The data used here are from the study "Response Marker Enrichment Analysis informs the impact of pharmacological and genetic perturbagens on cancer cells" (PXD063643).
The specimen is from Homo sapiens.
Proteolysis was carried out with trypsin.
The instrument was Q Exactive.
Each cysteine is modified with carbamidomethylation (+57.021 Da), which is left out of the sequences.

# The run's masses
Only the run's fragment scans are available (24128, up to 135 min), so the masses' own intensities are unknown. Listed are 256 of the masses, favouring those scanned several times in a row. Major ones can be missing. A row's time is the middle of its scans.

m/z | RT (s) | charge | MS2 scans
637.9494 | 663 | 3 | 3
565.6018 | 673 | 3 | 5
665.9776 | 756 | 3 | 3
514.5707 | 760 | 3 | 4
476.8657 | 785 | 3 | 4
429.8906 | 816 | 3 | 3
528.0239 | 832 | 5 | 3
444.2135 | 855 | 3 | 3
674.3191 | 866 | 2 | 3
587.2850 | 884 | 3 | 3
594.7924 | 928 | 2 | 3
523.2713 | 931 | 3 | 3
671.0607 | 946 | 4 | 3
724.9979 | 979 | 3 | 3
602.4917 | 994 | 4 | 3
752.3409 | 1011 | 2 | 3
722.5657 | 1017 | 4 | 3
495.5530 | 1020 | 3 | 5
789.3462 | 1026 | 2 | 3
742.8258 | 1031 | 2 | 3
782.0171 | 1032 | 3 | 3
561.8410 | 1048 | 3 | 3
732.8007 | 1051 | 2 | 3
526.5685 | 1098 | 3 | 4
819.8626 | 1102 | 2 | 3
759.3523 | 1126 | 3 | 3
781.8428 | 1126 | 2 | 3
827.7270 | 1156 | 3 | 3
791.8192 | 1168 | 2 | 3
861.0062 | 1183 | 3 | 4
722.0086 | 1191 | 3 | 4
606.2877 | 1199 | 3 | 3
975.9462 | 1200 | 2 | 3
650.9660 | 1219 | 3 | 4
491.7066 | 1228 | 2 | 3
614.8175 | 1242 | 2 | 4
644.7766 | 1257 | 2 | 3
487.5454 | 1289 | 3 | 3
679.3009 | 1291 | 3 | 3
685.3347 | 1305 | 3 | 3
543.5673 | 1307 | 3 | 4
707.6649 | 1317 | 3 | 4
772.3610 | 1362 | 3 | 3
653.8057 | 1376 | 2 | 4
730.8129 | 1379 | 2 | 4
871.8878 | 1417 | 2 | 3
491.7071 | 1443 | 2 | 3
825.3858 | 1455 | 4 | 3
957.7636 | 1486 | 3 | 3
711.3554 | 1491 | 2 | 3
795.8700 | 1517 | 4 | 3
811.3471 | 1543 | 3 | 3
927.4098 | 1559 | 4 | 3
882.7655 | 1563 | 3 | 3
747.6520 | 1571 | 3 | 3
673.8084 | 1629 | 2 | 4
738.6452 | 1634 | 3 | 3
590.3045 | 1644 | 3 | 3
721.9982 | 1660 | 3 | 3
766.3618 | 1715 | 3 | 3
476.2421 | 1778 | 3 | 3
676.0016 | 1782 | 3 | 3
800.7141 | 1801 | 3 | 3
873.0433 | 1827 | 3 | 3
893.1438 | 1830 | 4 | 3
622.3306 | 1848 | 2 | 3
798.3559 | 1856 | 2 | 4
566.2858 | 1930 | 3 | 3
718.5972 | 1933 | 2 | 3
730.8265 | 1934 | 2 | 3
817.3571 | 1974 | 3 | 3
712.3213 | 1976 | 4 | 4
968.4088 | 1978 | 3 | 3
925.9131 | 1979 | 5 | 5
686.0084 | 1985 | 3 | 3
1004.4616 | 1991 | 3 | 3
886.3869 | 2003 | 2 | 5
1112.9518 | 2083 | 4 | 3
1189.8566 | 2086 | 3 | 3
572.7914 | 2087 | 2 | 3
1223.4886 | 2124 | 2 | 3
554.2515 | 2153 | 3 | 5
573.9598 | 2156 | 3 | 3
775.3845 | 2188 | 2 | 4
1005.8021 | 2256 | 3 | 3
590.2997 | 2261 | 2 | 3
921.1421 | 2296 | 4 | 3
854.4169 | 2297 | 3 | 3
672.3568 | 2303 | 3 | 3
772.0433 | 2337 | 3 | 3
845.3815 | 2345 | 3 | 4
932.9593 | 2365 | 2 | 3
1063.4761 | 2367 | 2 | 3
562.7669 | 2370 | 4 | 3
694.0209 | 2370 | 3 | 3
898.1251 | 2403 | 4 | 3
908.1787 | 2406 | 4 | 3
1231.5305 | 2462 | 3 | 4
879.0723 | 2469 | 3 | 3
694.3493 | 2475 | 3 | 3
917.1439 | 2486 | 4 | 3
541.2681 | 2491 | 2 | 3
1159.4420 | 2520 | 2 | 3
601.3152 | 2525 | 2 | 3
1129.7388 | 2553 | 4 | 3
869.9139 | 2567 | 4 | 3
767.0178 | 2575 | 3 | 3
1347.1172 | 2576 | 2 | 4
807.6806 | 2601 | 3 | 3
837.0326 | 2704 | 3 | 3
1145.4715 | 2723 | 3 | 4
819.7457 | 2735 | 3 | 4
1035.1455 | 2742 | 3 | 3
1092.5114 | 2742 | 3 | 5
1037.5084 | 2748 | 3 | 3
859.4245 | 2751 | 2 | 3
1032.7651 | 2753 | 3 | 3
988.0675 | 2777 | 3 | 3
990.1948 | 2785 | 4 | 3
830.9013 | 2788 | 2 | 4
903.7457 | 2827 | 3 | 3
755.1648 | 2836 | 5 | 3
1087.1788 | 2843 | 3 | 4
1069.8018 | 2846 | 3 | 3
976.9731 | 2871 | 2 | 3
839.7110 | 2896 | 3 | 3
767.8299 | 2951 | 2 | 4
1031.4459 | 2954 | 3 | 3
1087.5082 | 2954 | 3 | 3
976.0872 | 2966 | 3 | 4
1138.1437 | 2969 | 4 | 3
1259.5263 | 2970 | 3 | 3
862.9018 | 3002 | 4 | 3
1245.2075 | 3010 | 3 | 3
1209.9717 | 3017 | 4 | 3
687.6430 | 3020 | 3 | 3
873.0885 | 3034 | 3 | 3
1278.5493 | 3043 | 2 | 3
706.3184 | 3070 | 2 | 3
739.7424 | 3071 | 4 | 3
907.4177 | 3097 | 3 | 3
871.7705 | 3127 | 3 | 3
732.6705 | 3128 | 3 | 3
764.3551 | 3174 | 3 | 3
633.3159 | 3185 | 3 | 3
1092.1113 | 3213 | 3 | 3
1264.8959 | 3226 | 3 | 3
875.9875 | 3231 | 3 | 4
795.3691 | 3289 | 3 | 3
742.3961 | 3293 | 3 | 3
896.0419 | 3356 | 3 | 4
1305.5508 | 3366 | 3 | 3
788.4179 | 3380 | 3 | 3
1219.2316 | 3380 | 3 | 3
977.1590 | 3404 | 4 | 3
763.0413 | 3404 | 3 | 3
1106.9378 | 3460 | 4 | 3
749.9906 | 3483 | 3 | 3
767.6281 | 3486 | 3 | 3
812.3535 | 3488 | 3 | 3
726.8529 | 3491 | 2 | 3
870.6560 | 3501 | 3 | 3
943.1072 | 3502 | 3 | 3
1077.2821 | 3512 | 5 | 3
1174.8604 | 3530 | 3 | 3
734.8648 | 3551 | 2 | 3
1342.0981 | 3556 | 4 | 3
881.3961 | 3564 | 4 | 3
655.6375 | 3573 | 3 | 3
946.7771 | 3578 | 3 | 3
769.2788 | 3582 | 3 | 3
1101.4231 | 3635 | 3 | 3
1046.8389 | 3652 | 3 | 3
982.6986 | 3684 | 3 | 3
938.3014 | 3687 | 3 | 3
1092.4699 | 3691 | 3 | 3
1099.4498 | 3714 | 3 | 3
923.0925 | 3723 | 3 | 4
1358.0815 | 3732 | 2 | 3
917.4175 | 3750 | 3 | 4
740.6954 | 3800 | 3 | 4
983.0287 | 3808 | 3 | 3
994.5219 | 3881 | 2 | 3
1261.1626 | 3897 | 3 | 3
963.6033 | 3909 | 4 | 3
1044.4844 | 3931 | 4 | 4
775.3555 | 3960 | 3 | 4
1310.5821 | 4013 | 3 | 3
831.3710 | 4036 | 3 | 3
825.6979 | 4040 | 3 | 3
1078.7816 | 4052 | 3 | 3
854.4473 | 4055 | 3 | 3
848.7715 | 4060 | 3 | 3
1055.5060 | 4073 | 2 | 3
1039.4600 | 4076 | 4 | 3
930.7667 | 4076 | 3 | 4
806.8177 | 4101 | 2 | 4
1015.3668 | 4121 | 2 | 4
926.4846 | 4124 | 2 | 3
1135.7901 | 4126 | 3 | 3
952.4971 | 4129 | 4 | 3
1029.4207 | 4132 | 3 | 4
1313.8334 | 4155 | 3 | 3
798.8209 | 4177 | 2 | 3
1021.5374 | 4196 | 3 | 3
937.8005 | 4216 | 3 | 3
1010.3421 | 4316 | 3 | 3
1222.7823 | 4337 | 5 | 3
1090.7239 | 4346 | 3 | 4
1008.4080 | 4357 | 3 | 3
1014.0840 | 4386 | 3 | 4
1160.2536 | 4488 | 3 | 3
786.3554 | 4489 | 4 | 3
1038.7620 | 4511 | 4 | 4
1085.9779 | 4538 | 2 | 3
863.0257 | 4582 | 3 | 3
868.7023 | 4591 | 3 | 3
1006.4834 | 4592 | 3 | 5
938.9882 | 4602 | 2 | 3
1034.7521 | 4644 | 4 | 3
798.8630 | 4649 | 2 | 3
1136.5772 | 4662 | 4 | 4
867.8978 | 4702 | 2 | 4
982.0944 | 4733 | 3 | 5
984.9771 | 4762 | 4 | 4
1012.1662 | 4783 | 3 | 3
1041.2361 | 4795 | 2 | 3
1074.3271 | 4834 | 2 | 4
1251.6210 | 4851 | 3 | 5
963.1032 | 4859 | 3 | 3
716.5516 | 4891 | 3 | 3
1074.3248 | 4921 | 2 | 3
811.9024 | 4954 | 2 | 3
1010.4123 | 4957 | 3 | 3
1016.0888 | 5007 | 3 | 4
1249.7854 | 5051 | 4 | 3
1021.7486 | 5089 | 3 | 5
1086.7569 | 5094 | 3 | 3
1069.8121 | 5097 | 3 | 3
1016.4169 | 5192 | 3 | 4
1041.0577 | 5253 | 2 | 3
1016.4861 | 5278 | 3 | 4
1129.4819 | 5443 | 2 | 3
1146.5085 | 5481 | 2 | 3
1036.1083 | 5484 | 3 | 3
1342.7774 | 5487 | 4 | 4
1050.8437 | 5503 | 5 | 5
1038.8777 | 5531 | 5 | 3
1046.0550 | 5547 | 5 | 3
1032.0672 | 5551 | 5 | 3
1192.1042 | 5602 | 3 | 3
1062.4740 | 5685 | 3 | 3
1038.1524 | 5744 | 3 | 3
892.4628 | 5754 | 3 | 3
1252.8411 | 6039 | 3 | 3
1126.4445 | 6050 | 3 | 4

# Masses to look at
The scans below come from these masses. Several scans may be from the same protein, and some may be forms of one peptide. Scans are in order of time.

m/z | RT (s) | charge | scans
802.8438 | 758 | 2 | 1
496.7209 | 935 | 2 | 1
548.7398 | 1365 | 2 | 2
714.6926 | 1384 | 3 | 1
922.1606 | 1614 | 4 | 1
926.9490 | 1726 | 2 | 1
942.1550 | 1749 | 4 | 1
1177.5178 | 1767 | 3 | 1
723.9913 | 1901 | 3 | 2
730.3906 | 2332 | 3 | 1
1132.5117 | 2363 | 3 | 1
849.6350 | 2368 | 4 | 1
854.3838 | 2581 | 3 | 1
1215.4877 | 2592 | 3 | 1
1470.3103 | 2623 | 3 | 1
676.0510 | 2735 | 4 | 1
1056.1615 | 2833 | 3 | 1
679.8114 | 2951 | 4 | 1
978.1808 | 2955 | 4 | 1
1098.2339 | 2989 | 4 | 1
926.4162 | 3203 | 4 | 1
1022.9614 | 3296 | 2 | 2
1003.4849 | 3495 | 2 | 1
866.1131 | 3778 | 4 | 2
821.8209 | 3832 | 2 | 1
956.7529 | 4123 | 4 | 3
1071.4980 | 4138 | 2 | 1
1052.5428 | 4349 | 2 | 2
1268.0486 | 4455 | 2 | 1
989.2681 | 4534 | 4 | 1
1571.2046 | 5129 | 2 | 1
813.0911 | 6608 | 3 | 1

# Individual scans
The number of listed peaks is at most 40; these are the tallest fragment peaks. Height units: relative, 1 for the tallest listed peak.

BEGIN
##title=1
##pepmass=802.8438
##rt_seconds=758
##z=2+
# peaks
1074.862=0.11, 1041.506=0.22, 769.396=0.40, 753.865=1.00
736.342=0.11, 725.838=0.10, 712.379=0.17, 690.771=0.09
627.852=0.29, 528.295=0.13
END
Candidate: GPGGS(ph)QGSQGPSPQGAR
ID confidence: highly likely
From: Non-structural maintenance of chromosomes element 3 homolog (NSMCE3, Q96MG7)
Fragment assignments: 528.295 y5; 712.379 y7; 753.865 precursor-H3PO4(2+); 769.396 y8; 1041.506 y11

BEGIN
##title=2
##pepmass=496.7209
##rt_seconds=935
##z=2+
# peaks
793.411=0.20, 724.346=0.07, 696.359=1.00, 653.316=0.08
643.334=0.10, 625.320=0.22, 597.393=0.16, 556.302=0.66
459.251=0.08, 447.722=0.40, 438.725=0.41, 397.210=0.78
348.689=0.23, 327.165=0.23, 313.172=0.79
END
Candidate: TPAS(ph)PHFR
ID confidence: almost certain
From: Isoform PML-5 of Protein PML (PML, P29590-2)
Fragment assignments: 348.689 y6-H3PO4(2+); 397.210 y7-H3PO4(2+); 459.251 y3; 556.302 y4; 625.320 y5-H3PO4; 696.359 y6-H3PO4; 793.411 y7-H3PO4

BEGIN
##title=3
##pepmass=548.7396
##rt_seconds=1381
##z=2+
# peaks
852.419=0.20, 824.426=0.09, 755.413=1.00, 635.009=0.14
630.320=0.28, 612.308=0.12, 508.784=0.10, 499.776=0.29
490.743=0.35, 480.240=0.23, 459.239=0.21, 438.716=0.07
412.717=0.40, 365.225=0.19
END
Candidate: SSS(ph)FKDFAK
ID confidence: highly likely
From: SAM and SH3 domain-containing protein 3 (SASH3, O75995)
Fragment assignments: 365.225 y3; 412.717 y7-H3PO4(2+); 480.240 y4; 755.413 y6; 824.426 y7-H3PO4

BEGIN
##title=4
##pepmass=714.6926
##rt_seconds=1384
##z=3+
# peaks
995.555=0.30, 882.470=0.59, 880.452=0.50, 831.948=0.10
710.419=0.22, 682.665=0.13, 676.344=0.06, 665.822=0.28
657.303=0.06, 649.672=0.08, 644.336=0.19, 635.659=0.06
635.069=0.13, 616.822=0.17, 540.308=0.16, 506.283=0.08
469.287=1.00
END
Candidate: SKPS(ph)PQKDQALGDGIAPPQK
ID confidence: about even
Runners-up: S(ph)KPSPQKDQALGDGIAPPQK - less likely
From: Ubiquitin carboxyl-terminal hydrolase 42 (USP42, Q9H9J4)
Fragment assignments for the leading candidate: 540.308 y5; 710.419 y7; 831.948 y16(2+); 882.470 y9; 995.555 y10

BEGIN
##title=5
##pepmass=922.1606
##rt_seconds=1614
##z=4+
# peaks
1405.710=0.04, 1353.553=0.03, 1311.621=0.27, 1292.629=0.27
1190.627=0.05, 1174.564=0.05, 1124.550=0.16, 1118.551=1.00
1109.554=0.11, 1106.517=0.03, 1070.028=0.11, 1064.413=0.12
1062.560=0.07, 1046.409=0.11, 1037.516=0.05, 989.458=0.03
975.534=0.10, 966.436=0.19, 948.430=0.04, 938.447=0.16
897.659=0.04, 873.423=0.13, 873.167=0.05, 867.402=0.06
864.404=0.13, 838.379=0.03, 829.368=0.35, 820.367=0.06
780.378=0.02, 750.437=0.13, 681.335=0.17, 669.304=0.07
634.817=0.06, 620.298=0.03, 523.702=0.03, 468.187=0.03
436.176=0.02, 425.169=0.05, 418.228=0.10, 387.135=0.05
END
Candidate: RHS(ph)SVSDSQPCEPPSVGTEYSQGASPQPQHQLK
ID confidence: less likely
Runners-up: RHSS(ph)VSDSQPCEPPSVGTEYSQGASPQPQHQLK - less likely; RHSSVS(ph)DSQPCEPPSVGTEYSQGASPQPQHQLK - less likely
From: Homeobox protein cut-like 1 (CUX1, P39880)
Fragment assignments for the leading candidate: 387.135 PCE internal; 425.169 b7(2+); 523.702 b9-H2O(2+); 681.335 y19(3+); 750.437 y6; 838.379 b8-H3PO4; 897.659 precursor-H3PO4(4+); 966.436 b9-H3PO4; 975.534 y8; 1046.409 b9-H2O; 1062.560 y9; 1064.413 b9; 1070.028 y20(2+); 1109.554 y21-H2O(2+); 1118.551 y21(2+); 1174.564 y22-NH3(2+); 1190.627 y11; 1311.621 y24(2+); 1405.710 y13

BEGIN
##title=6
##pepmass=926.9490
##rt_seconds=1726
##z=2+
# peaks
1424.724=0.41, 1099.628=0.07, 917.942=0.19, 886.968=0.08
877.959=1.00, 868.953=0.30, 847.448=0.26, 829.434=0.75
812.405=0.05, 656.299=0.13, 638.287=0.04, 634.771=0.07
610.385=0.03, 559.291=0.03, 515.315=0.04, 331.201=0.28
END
Candidate: ETERAS(ph)PIKMDLAPSK
ID confidence: about even
Runners-up: ET(ph)ERASPIKMDLAPSK - less likely
From: Microtubule-associated protein 4 (MAP4, P27816), if the peptide is right
Fragment assignments for the leading candidate: 331.201 y3; 515.315 y5; 656.299 b6-H3PO4; 877.959 precursor-H3PO4(2+); 917.942 precursor-H2O(2+); 1099.628 y10; 1424.724 b13-H3PO4

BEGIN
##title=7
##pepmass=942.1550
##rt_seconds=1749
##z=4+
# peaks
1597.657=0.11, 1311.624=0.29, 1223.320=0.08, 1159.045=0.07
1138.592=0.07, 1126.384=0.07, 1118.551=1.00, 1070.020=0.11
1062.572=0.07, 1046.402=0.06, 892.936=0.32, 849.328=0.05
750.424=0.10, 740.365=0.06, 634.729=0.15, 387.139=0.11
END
Candidate: RHS(ph)SVSDS(ph)QPCEPPSVGTEYSQGASPQPQHQLK
ID confidence: less likely
Runners-up: RHSS(ph)VSDS(ph)QPCEPPSVGTEYSQGASPQPQHQLK - less likely; RHSSVS(ph)DS(ph)QPCEPPSVGTEYSQGASPQPQHQLK - less likely; RHS(ph)SVS(ph)DSQPCEPPSVGTEYSQGASPQPQHQLK - less likely
From: Homeobox protein cut-like 1 (CUX1, P39880), if the peptide is right
Fragment assignments for the leading candidate: 750.424 y6; 849.328 b7; 1046.402 b9-H3PO4; 1062.572 y9; 1070.020 y20(2+); 1118.551 y21(2+); 1126.384 b9-H2O; 1311.624 y24(2+)

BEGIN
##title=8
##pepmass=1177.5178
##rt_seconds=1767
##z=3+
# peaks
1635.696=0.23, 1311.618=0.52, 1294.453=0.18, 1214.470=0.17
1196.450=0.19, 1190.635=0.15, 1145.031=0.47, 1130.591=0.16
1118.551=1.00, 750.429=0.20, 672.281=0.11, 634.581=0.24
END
Candidate: HSSVS(ph)DSQPCEPPSVGTEYSQGASPQPQHQLK picked at isotope +1
ID confidence: less likely
Runners-up: HS(ph)SVSDSQPCEPPSVGTEYSQGASPQPQHQLK picked at isotope +1 - less likely; HSS(ph)VSDSQPCEPPSVGTEYSQGASPQPQHQLK picked at isotope +1 - less likely; HSSVSDS(ph)QPCEPPSVGTEYSQGASPQPQHQLK picked at isotope +1 - less likely
From: Homeobox protein cut-like 1 (CUX1, P39880), if the peptide is right
Fragment assignments for the leading candidate: 750.429 y6; 1118.551 y21(2+); 1190.635 y11; 1196.450 b11-H3PO4; 1294.453 b11; 1311.618 y24(2+); 1635.696 b30(2+)

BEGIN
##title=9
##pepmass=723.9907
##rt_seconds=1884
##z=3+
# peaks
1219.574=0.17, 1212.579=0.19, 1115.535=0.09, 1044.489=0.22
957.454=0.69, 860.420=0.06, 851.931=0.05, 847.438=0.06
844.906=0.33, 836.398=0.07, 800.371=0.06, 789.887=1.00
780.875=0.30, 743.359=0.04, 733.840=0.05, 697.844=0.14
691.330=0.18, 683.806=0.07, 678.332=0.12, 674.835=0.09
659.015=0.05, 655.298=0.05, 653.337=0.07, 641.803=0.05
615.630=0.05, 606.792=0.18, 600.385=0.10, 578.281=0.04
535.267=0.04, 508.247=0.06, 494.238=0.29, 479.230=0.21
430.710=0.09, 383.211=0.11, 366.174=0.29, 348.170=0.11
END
Candidate: DLHQPSLS(ph)PASPHSQGFER
ID confidence: highly likely
From: Oxysterol-binding protein-related protein 8 (OSBPL8, Q9BZF1)
Fragment assignments: 348.170 b3-H2O; 366.174 b3; 430.710 y7(2+); 479.230 y8(2+); 494.238 b4; 508.247 y4; 606.792 y11(2+); 678.332 b6; 691.330 precursor-H3PO4(3+); 697.844 y13-H3PO4(2+); 789.887 y15-H3PO4(2+); 860.420 b8-H3PO4; 957.454 y8; 1044.489 y9; 1115.535 y10; 1212.579 y11

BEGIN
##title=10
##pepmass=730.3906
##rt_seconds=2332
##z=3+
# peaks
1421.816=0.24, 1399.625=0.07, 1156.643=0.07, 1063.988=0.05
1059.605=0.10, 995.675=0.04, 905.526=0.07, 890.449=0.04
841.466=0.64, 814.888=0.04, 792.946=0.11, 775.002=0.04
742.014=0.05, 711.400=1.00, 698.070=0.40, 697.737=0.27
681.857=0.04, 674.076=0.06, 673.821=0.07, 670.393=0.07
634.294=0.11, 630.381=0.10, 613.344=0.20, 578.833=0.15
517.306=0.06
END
Candidate: APLKPYPVS(ph)PSDKVLIQEK
ID confidence: highly likely
From: Isoleucine--tRNA ligase, cytoplasmic (IARS1, P41252)
Fragment assignments: 578.833 y10(2+); 630.381 y5; 670.393 b6; 697.737 precursor-H3PO4(3+); 698.070 precursor-H3PO4(3+) M+1; 711.400 y13-H3PO4(2+); 841.466 y15-H3PO4(2+); 890.449 y15(2+); 1059.605 y9

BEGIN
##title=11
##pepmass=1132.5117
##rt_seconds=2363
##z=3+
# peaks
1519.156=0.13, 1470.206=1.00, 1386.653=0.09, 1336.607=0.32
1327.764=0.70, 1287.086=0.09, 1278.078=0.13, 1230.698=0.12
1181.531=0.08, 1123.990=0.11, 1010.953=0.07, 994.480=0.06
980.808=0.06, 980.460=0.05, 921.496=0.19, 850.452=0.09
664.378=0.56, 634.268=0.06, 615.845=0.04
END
Candidate: GTEAPAVVT(ph)EEEDDDEETAPPVIAPRPDHTK
ID confidence: more likely than not
Runners-up: GTEAPAVVTEEEDDDEET(ph)APPVIAPRPDHTK - less likely
From: Serine/threonine-protein kinase PAK 2 (PAK2, Q13177)
Fragment assignments for the leading candidate: 615.845 y11(2+); 664.378 y12(2+); 850.452 y7; 921.496 y8; 994.480 y18(2+); 1230.698 y11; 1287.086 y23-H3PO4(2+); 1327.764 y12; 1336.607 y24-H3PO4(2+); 1470.206 y27-H3PO4(2+)

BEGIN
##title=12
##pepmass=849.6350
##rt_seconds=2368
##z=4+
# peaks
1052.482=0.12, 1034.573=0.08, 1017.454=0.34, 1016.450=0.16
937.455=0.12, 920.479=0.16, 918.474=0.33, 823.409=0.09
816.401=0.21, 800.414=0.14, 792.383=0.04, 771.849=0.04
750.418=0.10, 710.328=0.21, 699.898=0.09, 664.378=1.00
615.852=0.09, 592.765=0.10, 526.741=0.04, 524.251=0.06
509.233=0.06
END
Candidate: GT(ph)EAPAVVTEEEDDDEETAPPVIAPRPDHTK
ID confidence: less likely
Runners-up: GTEAPAVVT(ph)EEEDDDEETAPPVIAPRPDHTK - less likely
From: Serine/threonine-protein kinase PAK 2 (PAK2, Q13177), if the peptide is right
Fragment assignments for the leading candidate: 509.233 b6-H3PO4; 615.852 y11(2+); 664.378 y12(2+); 699.898 y13(2+); 750.418 y14(2+); 937.455 b10-H3PO4; 1034.573 y9

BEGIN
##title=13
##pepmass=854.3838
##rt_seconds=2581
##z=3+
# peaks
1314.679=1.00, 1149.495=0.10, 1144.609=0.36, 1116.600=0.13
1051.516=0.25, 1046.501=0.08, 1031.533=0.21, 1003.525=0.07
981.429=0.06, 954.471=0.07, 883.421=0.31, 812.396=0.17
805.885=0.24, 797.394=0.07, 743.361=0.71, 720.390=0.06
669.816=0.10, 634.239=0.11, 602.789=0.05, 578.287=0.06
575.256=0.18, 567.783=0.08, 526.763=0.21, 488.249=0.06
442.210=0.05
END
Candidate: SGLAFSRPSQLST(ph)PAAS(ph)PSASEPR
ID confidence: more likely than not
Runners-up: SGLAFSRPSQLS(ph)TPAAS(ph)PSASEPR - less likely
From: F-box/WD repeat-containing protein 9 (FBXW9, Q5XUX1)
Fragment assignments for the leading candidate: 442.210 y9-H3PO4(2+); 488.249 y4; 575.256 y11(2+); 743.361 y7; 812.396 y8-H3PO4; 883.421 y9-H3PO4; 954.471 y10-H3PO4; 1031.533 b10; 1051.516 y11-H3PO4; 1144.609 b11; 1149.495 y11; 1314.679 b13-H3PO4

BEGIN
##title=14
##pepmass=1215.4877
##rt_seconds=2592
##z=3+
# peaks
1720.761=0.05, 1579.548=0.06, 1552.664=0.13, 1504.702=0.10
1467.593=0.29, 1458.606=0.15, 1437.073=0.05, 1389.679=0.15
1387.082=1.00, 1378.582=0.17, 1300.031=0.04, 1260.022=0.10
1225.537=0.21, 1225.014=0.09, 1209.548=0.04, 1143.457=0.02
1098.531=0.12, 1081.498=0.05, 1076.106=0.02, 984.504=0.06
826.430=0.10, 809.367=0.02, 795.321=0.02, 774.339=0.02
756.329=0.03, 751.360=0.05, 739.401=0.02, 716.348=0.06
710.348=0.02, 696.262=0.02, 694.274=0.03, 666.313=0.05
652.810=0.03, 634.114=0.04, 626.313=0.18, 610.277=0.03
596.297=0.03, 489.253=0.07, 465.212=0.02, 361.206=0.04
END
Candidate: TGPTSGLCPSAS(ph)PEEDEESEDYQNSASIHQWR
ID confidence: more likely than not
Runners-up: TGPTSGLCPS(ph)ASPEEDEESEDYQNSASIHQWR - less likely
From: Linker for activation of T-cells family member 2 (LAT2, Q9GZY6)
Fragment assignments for the leading candidate: 489.253 y3; 596.297 b7-H2O; 626.313 y4; 739.401 y5; 756.329 b8-H2O; 774.339 b8; 826.430 y6; 984.504 y8; 1081.498 y9-NH3; 1098.531 y9; 1225.014 y20(2+); 1387.082 y24-H3PO4(2+); 1389.679 y11; 1504.702 y12; 1720.761 y14

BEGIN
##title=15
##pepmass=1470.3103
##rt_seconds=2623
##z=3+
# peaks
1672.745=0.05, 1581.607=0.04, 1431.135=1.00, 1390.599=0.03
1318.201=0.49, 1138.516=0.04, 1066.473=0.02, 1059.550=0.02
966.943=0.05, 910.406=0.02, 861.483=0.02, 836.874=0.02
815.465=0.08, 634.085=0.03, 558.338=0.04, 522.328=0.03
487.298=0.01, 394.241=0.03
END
Candidate: QVEPPAKKPATPAEDDEDDDIDLFGS(ph)DNEEEDKEAAQLR picked at isotope +2
ID confidence: about even
From: Elongation factor 1-delta (EEF1D, P29692), if the peptide is right
Fragment assignments: 487.298 y4; 558.338 y5; 815.465 y7; 836.874 y15-H3PO4(2+); 861.483 b8-NH3; 910.406 y16-H3PO4(2+); 966.943 y17-H3PO4(2+); 1059.550 y9; 1066.473 b20-NH3(2+); 1138.516 y20-H3PO4(2+); 1431.135 b26(2+); 1672.745 y15-H3PO4

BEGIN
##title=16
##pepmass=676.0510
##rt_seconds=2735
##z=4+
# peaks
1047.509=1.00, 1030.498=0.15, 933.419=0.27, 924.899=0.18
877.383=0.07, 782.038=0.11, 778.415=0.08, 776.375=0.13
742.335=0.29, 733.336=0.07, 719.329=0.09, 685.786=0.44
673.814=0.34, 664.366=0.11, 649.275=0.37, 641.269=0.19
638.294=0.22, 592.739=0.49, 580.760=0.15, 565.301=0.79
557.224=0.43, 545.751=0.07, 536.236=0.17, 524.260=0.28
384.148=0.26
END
Candidate: not identified

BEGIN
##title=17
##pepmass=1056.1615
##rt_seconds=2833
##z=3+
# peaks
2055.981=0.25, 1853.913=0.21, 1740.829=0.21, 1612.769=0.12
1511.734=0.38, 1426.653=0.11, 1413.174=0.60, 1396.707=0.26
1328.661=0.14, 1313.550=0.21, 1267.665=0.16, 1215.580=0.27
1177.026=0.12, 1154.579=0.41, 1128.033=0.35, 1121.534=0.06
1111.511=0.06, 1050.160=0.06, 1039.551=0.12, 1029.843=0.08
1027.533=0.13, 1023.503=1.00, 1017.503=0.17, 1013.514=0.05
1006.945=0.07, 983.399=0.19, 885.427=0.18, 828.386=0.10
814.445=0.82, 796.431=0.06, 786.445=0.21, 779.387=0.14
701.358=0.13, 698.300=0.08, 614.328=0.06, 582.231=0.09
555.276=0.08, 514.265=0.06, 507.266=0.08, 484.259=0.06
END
Candidate: RSQELSLPQDLEDTQLSDKGCLAGGGS(ph)PK
ID confidence: almost certain
From: Caspase recruitment domain-containing protein 9 (CARD9, Q9H257)
Fragment assignments: 484.259 y6-H3PO4; 507.266 y11-H3PO4(2+); 582.231 y6; 614.328 b5; 698.300 PQDLED internal; 701.358 b6; 779.387 y16-H3PO4(2+); 786.445 a7; 796.431 b7-H2O; 814.445 b7; 828.386 y16(2+); 885.427 y10-H3PO4; 983.399 y10; 1006.945 y19(2+); 1013.514 y11-H3PO4; 1023.503 precursor-H3PO4(3+); 1039.551 b9; 1050.160 precursor-H2O(3+); 1111.511 y11; 1128.033 y22-H3PO4(2+); 1154.579 b10; 1177.026 y22(2+); 1215.580 y13-H3PO4; 1267.665 b11; 1313.550 y13; 1328.661 y14-H3PO4; 1396.707 b12; 1413.174 b27-H3PO4(2+); 1426.653 y14; 1511.734 b13; 1612.769 b14; 1740.829 b15; 1853.913 b16; 2055.981 b18

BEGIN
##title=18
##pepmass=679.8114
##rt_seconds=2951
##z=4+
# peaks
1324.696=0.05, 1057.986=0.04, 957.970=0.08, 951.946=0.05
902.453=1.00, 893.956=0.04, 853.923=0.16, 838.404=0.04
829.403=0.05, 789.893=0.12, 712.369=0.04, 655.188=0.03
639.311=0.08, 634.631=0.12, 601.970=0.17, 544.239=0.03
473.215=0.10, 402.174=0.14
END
Candidate: (ac)-MDLAAAAEPGAGS(ph)QHLEVRDEVAEK
ID confidence: highly likely
From: DNA replication licensing factor MCM6 (MCM6, Q14566)
Fragment assignments: 402.174 b3; 473.215 b4; 544.239 b5; 634.631 y17(3+); 789.893 y14-H3PO4(2+); 829.403 y7-NH3; 853.923 y16-H3PO4(2+); 902.453 y17-H3PO4(2+); 1324.696 y11

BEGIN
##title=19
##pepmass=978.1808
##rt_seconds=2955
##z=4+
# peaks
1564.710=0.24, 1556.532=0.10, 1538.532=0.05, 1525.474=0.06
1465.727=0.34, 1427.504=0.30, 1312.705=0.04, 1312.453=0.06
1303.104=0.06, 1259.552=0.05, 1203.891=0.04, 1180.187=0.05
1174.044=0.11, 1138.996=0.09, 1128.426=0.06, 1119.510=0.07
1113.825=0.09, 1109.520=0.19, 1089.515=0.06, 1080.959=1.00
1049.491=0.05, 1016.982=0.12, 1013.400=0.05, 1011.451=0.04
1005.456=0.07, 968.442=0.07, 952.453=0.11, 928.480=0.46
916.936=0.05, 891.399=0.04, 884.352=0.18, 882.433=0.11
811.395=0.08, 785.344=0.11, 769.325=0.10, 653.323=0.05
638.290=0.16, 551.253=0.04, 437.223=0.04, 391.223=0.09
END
Candidate: INNDNPLES(ph)NDEKEGQEATCSRPQIVPEPMDFR
ID confidence: highly likely
From: Nuclear autoantigen Sp-100 (SP100, P23497)
Fragment assignments: 891.399 y7; 916.936 y15(2+); 952.453 y16(2+); 1016.982 y17(2+); 1109.520 y19(2+); 1113.825 y28(3+); 1174.044 y20(2+)

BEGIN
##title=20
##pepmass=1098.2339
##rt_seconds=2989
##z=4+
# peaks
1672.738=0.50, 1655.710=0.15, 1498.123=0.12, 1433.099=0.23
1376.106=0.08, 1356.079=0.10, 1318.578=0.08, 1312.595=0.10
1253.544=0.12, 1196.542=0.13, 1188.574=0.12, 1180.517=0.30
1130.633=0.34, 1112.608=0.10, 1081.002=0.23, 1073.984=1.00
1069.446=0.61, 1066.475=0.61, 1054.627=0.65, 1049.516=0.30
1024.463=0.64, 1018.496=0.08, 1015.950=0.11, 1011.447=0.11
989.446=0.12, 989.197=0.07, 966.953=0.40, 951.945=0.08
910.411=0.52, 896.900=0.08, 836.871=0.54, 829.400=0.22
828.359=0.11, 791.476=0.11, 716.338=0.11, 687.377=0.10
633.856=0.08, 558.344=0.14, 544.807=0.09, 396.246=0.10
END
Candidate: (pyro)-QVEPPAKKPATPAEDDEDDDIDLFGS(ph)DNEEEDKEAAQLR
ID confidence: highly likely
From: Elongation factor 1-delta (EEF1D, P29692)
Fragment assignments: 558.344 y5; 687.377 y6; 716.338 y12(2+); 829.400 b16(2+); 836.871 y15-H3PO4(2+); 910.411 y16-H3PO4(2+); 966.953 y17-H3PO4(2+); 1015.950 y17(2+); 1024.463 y18-H3PO4(2+); 1066.475 b20(2+); 1081.002 y19-H3PO4(2+); 1112.608 b11-H2O; 1130.633 b11; 1180.517 b22(2+); 1188.574 y10; 1253.544 y22-H3PO4(2+); 1318.578 y35(3+); 1433.099 y25-H3PO4(2+); 1672.738 y15-H3PO4

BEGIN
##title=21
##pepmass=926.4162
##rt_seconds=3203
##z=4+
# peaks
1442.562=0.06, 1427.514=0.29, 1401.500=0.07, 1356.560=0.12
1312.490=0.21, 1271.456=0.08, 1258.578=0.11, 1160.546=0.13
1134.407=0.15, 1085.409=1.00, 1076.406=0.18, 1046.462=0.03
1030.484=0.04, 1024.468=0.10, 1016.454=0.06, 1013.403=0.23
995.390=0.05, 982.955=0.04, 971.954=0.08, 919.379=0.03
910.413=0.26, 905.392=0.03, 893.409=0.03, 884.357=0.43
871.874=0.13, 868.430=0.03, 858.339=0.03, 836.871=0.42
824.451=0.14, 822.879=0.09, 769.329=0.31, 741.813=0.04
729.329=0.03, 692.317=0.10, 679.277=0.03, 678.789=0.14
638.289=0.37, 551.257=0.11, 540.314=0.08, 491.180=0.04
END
Candidate: no confident match

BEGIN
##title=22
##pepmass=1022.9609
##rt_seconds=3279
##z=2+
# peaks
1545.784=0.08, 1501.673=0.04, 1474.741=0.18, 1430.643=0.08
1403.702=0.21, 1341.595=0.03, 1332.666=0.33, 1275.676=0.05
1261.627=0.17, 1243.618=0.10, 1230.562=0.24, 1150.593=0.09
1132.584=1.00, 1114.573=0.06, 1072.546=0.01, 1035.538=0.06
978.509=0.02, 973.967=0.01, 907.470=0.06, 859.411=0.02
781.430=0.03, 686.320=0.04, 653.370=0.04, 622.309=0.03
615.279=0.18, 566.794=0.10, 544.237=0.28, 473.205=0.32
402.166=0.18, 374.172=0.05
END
Against scan 18, the neutral mass is about 671.31 Da lighter. Recurring here: scan 18's b3, b4 and b5. Shifted by that mass: scan 18's y11 to 653.370 (y5 here).
Candidate: (ac)-MDLAAAAEPGAGS(ph)QHLEVR
ID confidence: almost certain
From: DNA replication licensing factor MCM6 (MCM6, Q14566)
Fragment assignments: 374.172 a3; 402.166 b3; 473.205 b4; 544.237 b5; 566.794 y11-H3PO4(2+); 615.279 b6; 653.370 y5; 686.320 b7; 781.430 y6; 907.470 y8-H3PO4; 973.967 precursor-H3PO4(2+); 978.509 y9-H3PO4; 1035.538 y10-H3PO4; 1132.584 y11-H3PO4; 1230.562 y11; 1261.627 y12-H3PO4; 1332.666 y13-H3PO4; 1341.595 y12-H2O; 1403.702 y14-H3PO4; 1430.643 y13; 1474.741 y15-H3PO4; 1501.673 y14; 1545.784 y16-H3PO4

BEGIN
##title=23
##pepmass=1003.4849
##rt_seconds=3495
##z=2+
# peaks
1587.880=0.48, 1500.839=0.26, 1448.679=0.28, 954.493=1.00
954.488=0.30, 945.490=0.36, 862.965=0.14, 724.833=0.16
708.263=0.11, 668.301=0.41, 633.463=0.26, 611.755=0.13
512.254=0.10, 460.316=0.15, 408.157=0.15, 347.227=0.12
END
Candidate: S(ph)NHSAQDSAVENLLLLSK
ID confidence: highly likely
From: DNA-binding protein Ikaros (IKZF1, Q13422)
Fragment assignments: 347.227 y3; 408.157 b4-H3PO4; 460.316 y4; 611.755 b12-H3PO4(2+); 668.301 b13-H3PO4(2+); 724.833 b14-H3PO4(2+); 862.965 y16(2+); 954.493 precursor-H3PO4(2+); 1448.679 b14-H3PO4; 1500.839 y14; 1587.880 y15

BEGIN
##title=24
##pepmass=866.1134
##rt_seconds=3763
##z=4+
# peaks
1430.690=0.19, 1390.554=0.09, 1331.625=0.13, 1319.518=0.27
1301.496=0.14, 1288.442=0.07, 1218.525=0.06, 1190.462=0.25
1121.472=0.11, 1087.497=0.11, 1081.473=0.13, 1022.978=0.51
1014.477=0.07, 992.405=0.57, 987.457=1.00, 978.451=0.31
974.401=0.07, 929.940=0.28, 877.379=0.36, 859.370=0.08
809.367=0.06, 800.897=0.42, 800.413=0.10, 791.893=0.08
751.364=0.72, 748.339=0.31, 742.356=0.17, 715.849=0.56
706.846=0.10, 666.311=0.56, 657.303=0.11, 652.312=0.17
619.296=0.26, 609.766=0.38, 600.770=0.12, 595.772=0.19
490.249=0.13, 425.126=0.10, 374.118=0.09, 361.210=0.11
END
Candidate: no reliable match

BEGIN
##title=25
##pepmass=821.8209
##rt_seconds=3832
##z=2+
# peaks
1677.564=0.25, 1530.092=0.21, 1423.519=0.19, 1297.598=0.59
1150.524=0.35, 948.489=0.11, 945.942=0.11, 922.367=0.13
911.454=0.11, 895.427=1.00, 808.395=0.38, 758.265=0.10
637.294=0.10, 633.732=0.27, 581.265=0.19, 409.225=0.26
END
Candidate: SCFS(ph)WSGGLGDFSR
ID confidence: highly likely
From: Exonuclease 1 (EXO1, Q9UQ84)
Fragment assignments: 409.225 y3; 581.265 y5; 808.395 y8; 895.427 y9; 1150.524 y11-H3PO4; 1297.598 y12-H3PO4

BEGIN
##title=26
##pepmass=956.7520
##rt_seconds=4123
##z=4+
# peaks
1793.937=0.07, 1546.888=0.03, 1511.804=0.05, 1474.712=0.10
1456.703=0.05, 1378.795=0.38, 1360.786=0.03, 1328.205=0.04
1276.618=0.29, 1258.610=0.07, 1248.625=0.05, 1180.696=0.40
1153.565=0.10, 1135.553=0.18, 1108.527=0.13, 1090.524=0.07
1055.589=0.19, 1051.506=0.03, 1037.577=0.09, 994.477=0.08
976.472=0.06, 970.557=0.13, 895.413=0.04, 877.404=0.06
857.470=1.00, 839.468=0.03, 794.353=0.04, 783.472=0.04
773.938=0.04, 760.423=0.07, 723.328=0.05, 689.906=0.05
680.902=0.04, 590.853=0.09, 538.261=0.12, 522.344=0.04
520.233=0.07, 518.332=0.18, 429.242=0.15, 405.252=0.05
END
Candidate: unassigned

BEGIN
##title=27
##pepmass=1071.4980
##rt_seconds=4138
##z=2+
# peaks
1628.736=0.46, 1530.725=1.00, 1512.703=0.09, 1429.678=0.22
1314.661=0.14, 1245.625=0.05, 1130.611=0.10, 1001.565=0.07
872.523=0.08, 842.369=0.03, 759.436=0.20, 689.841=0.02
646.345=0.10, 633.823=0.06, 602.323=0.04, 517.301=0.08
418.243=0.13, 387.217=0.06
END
Candidate: SVDLVTDS(ph)DEEILEVATAR
ID confidence: almost certain
From: NFATC2-interacting protein (NFATC2IP, Q8NCF5)
Fragment assignments: 418.243 y4; 517.301 y5; 646.345 y6; 759.436 y7; 872.523 y8; 1001.565 y9; 1130.611 y10; 1245.625 y11; 1314.661 y12-H3PO4; 1429.678 y13-H3PO4; 1530.725 y14-H3PO4; 1628.736 y14

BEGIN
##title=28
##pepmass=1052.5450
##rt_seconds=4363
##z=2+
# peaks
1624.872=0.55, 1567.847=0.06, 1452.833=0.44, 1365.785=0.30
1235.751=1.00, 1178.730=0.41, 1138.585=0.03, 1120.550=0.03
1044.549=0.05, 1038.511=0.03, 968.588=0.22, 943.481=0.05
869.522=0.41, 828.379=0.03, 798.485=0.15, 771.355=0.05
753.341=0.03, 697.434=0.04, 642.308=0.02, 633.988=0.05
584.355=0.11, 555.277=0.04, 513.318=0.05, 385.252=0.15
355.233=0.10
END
Candidate: SIS(ph)LGDSEGPIVATLAQPLR
ID confidence: less likely
Runners-up: SISLGDS(ph)EGPIVATLAQPLR - less likely; S(ph)ISLGDSEGPIVATLAQPLR - less likely
From: WD repeat-containing protein 62 (WDR62, O43379)
Fragment assignments for the leading candidate: 385.252 y3; 513.318 y4; 555.277 b6-H3PO4; 584.355 y5; 642.308 b7-H3PO4; 697.434 y6; 771.355 b8-H3PO4; 798.485 y7; 828.379 b9-H3PO4; 869.522 y8; 943.481 y18-H2O(2+); 968.588 y9; 1038.511 b11-H3PO4; 1178.730 y11; 1235.751 y12

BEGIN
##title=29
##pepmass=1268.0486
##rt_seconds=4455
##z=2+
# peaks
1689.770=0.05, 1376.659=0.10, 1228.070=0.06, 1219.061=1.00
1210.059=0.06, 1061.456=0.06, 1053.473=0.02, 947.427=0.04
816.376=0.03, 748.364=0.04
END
Candidate: FLAPDFDRWLDES(ph)DAEMELR
ID confidence: highly likely
From: Very-long-chain (3R)-3-hydroxyacyl-CoA dehydratase 3 (HACD3, Q9P035)
Fragment assignments: 748.364 y6; 816.376 y13-H3PO4(2+); 947.427 y15-H3PO4(2+); 1053.473 y17-H3PO4(2+); 1061.456 y9-H3PO4; 1219.061 precursor-H3PO4(2+); 1376.659 b11; 1689.770 b14-H3PO4

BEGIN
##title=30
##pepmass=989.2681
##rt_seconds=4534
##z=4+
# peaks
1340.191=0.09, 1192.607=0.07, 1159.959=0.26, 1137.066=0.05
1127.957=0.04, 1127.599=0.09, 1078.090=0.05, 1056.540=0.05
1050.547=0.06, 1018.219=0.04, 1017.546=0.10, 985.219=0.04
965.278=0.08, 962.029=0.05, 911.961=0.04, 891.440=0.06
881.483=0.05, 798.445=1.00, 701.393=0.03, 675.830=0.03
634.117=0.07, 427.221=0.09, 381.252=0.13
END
Candidate: VPLAPITDPQQLQLS(ph)PLKGLSLVDKENT(ph)PPALSGTR
ID confidence: less likely
Runners-up: VPLAPITDPQQLQLSPLKGLS(ph)LVDKENT(ph)PPALSGTR - less likely; VPLAPIT(ph)DPQQLQLSPLKGLSLVDKENT(ph)PPALSGTR - less likely; VPLAPITDPQQLQLS(ph)PLKGLS(ph)LVDKENTPPALSGTR - less likely
From: Ribonucleoside-diphosphate reductase subunit M2 (RRM2, P31350), if the peptide is right
Fragment assignments for the leading candidate: 381.252 b4; 427.221 PITD internal; 675.830 y12(2+); 701.393 y7; 798.445 y8; 881.483 y9-H3PO4; 911.961 y33(4+)

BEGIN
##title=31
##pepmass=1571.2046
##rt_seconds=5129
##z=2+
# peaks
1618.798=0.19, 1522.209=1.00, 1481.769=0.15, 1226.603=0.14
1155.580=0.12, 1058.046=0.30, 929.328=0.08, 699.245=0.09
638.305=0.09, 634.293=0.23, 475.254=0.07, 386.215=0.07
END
Candidate: (ac)-SDLEDDET(ph)PQLSAHALAALQEFYAEQK
ID confidence: more likely than not
Runners-up: (ac)-S(ph)DLEDDETPQLSAHALAALQEFYAEQK - less likely
From: EEF1A lysine methyltransferase 1 (EEF1AKMT1, Q8WVE0)
Fragment assignments for the leading candidate: 475.254 y4; 638.305 y5; 699.245 b6-H2O; 929.328 b8-H3PO4; 1058.046 y19(2+); 1155.580 y9; 1226.603 y10; 1481.769 y13; 1522.209 precursor-H3PO4(2+); 1618.798 y14

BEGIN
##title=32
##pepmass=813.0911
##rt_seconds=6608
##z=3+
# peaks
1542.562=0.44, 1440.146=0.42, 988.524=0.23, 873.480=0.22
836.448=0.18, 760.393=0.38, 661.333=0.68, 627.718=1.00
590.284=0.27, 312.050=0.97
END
Candidate: SASLLS(ph)LQTELLLDLVAEAQSR
ID confidence: less likely
Runners-up: S(ph)ASLLSLQTELLLDLVAEAQSR - less likely; SAS(ph)LLSLQTELLLDLVAEAQSR - less likely; SASLLSLQT(ph)ELLLDLVAEAQSR - less likely
From: G-protein-signaling modulator 3 (GPSM3, Q9Y4H4), if the peptide is right
Fragment assignments for the leading candidate: 590.284 y5; 661.333 y6; 760.393 y7; 873.480 y8; 988.524 y9

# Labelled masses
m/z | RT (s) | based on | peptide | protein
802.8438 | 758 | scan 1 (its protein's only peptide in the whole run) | GPGGS(ph)QGSQGPSPQGAR | NSMCE3 (rests on one peptide)
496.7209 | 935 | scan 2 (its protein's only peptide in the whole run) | TPAS(ph)PHFR | PML (rests on one peptide)
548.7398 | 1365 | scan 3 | SSS(ph)FKDFAK | SASH3
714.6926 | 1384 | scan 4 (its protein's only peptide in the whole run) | SKPS(ph)PQKDQALGDGIAPPQK (site uncertain) | USP42 (rests on one peptide)
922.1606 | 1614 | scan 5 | RHS(ph)SVSDSQPCEPPSVGTEYSQGASPQPQHQLK (site uncertain) | CUX1
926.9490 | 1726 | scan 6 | ETERAS(ph)PIKMDLAPSK (only a guess) | MAP4, if the peptide is right
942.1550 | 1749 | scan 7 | RHS(ph)SVSDS(ph)QPCEPPSVGTEYSQGASPQPQHQLK (only a guess) | CUX1, if the peptide is right
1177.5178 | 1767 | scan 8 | HSSVS(ph)DSQPCEPPSVGTEYSQGASPQPQHQLK picked at isotope +1 (only a guess) | CUX1, if the peptide is right
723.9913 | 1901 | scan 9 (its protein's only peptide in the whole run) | DLHQPSLS(ph)PASPHSQGFER | OSBPL8 (rests on one peptide)
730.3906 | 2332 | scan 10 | APLKPYPVS(ph)PSDKVLIQEK | IARS1
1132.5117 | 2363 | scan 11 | GTEAPAVVT(ph)EEEDDDEETAPPVIAPRPDHTK (site uncertain) | PAK2
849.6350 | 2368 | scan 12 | GT(ph)EAPAVVTEEEDDDEETAPPVIAPRPDHTK (only a guess) | PAK2, if the peptide is right
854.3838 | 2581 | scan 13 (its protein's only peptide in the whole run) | SGLAFSRPSQLST(ph)PAAS(ph)PSASEPR (site uncertain) | FBXW9 (rests on one peptide)
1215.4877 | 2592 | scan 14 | TGPTSGLCPSAS(ph)PEEDEESEDYQNSASIHQWR (site uncertain) | LAT2
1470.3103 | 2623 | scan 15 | QVEPPAKKPATPAEDDEDDDIDLFGS(ph)DNEEEDKEAAQLR picked at isotope +2 (uncertain) | EEF1D, if the peptide is right
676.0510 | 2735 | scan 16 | no label | -
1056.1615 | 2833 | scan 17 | RSQELSLPQDLEDTQLSDKGCLAGGGS(ph)PK | CARD9
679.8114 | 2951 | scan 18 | (ac)-MDLAAAAEPGAGS(ph)QHLEVRDEVAEK | MCM6
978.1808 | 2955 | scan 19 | INNDNPLES(ph)NDEKEGQEATCSRPQIVPEPMDFR | SP100
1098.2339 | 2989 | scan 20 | (pyro)-QVEPPAKKPATPAEDDEDDDIDLFGS(ph)DNEEEDKEAAQLR | EEF1D
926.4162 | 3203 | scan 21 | no label | -
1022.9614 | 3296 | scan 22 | (ac)-MDLAAAAEPGAGS(ph)QHLEVR | MCM6
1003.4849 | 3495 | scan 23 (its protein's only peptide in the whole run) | S(ph)NHSAQDSAVENLLLLSK | IKZF1 (rests on one peptide)
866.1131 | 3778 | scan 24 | no label | -
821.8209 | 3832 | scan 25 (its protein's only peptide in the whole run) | SCFS(ph)WSGGLGDFSR | EXO1 (rests on one peptide)
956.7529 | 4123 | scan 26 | no label | -
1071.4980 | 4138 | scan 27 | SVDLVTDS(ph)DEEILEVATAR | NFATC2IP
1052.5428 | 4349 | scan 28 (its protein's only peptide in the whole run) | SIS(ph)LGDSEGPIVATLAQPLR (site uncertain) | WDR62 (rests on one peptide)
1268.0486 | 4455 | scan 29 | FLAPDFDRWLDES(ph)DAEMELR | HACD3
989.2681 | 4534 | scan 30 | VPLAPITDPQQLQLS(ph)PLKGLSLVDKENT(ph)PPALSGTR (only a guess) | RRM2, if the peptide is right
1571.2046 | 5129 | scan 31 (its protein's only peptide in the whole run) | (ac)-SDLEDDET(ph)PQLSAHALAALQEFYAEQK (site uncertain) | EEF1AKMT1 (rests on one peptide)
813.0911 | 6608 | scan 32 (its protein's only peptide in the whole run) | SASLLS(ph)LQTELLLDLVAEAQSR (only a guess) | GPSM3, if the peptide is right (rests on one peptide)

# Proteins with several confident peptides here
- Scans 18 and 22: 2 peptides of DNA replication licensing factor MCM6 (MCM6, Q14566). These scans cover residues 1-25 of its 821 residues.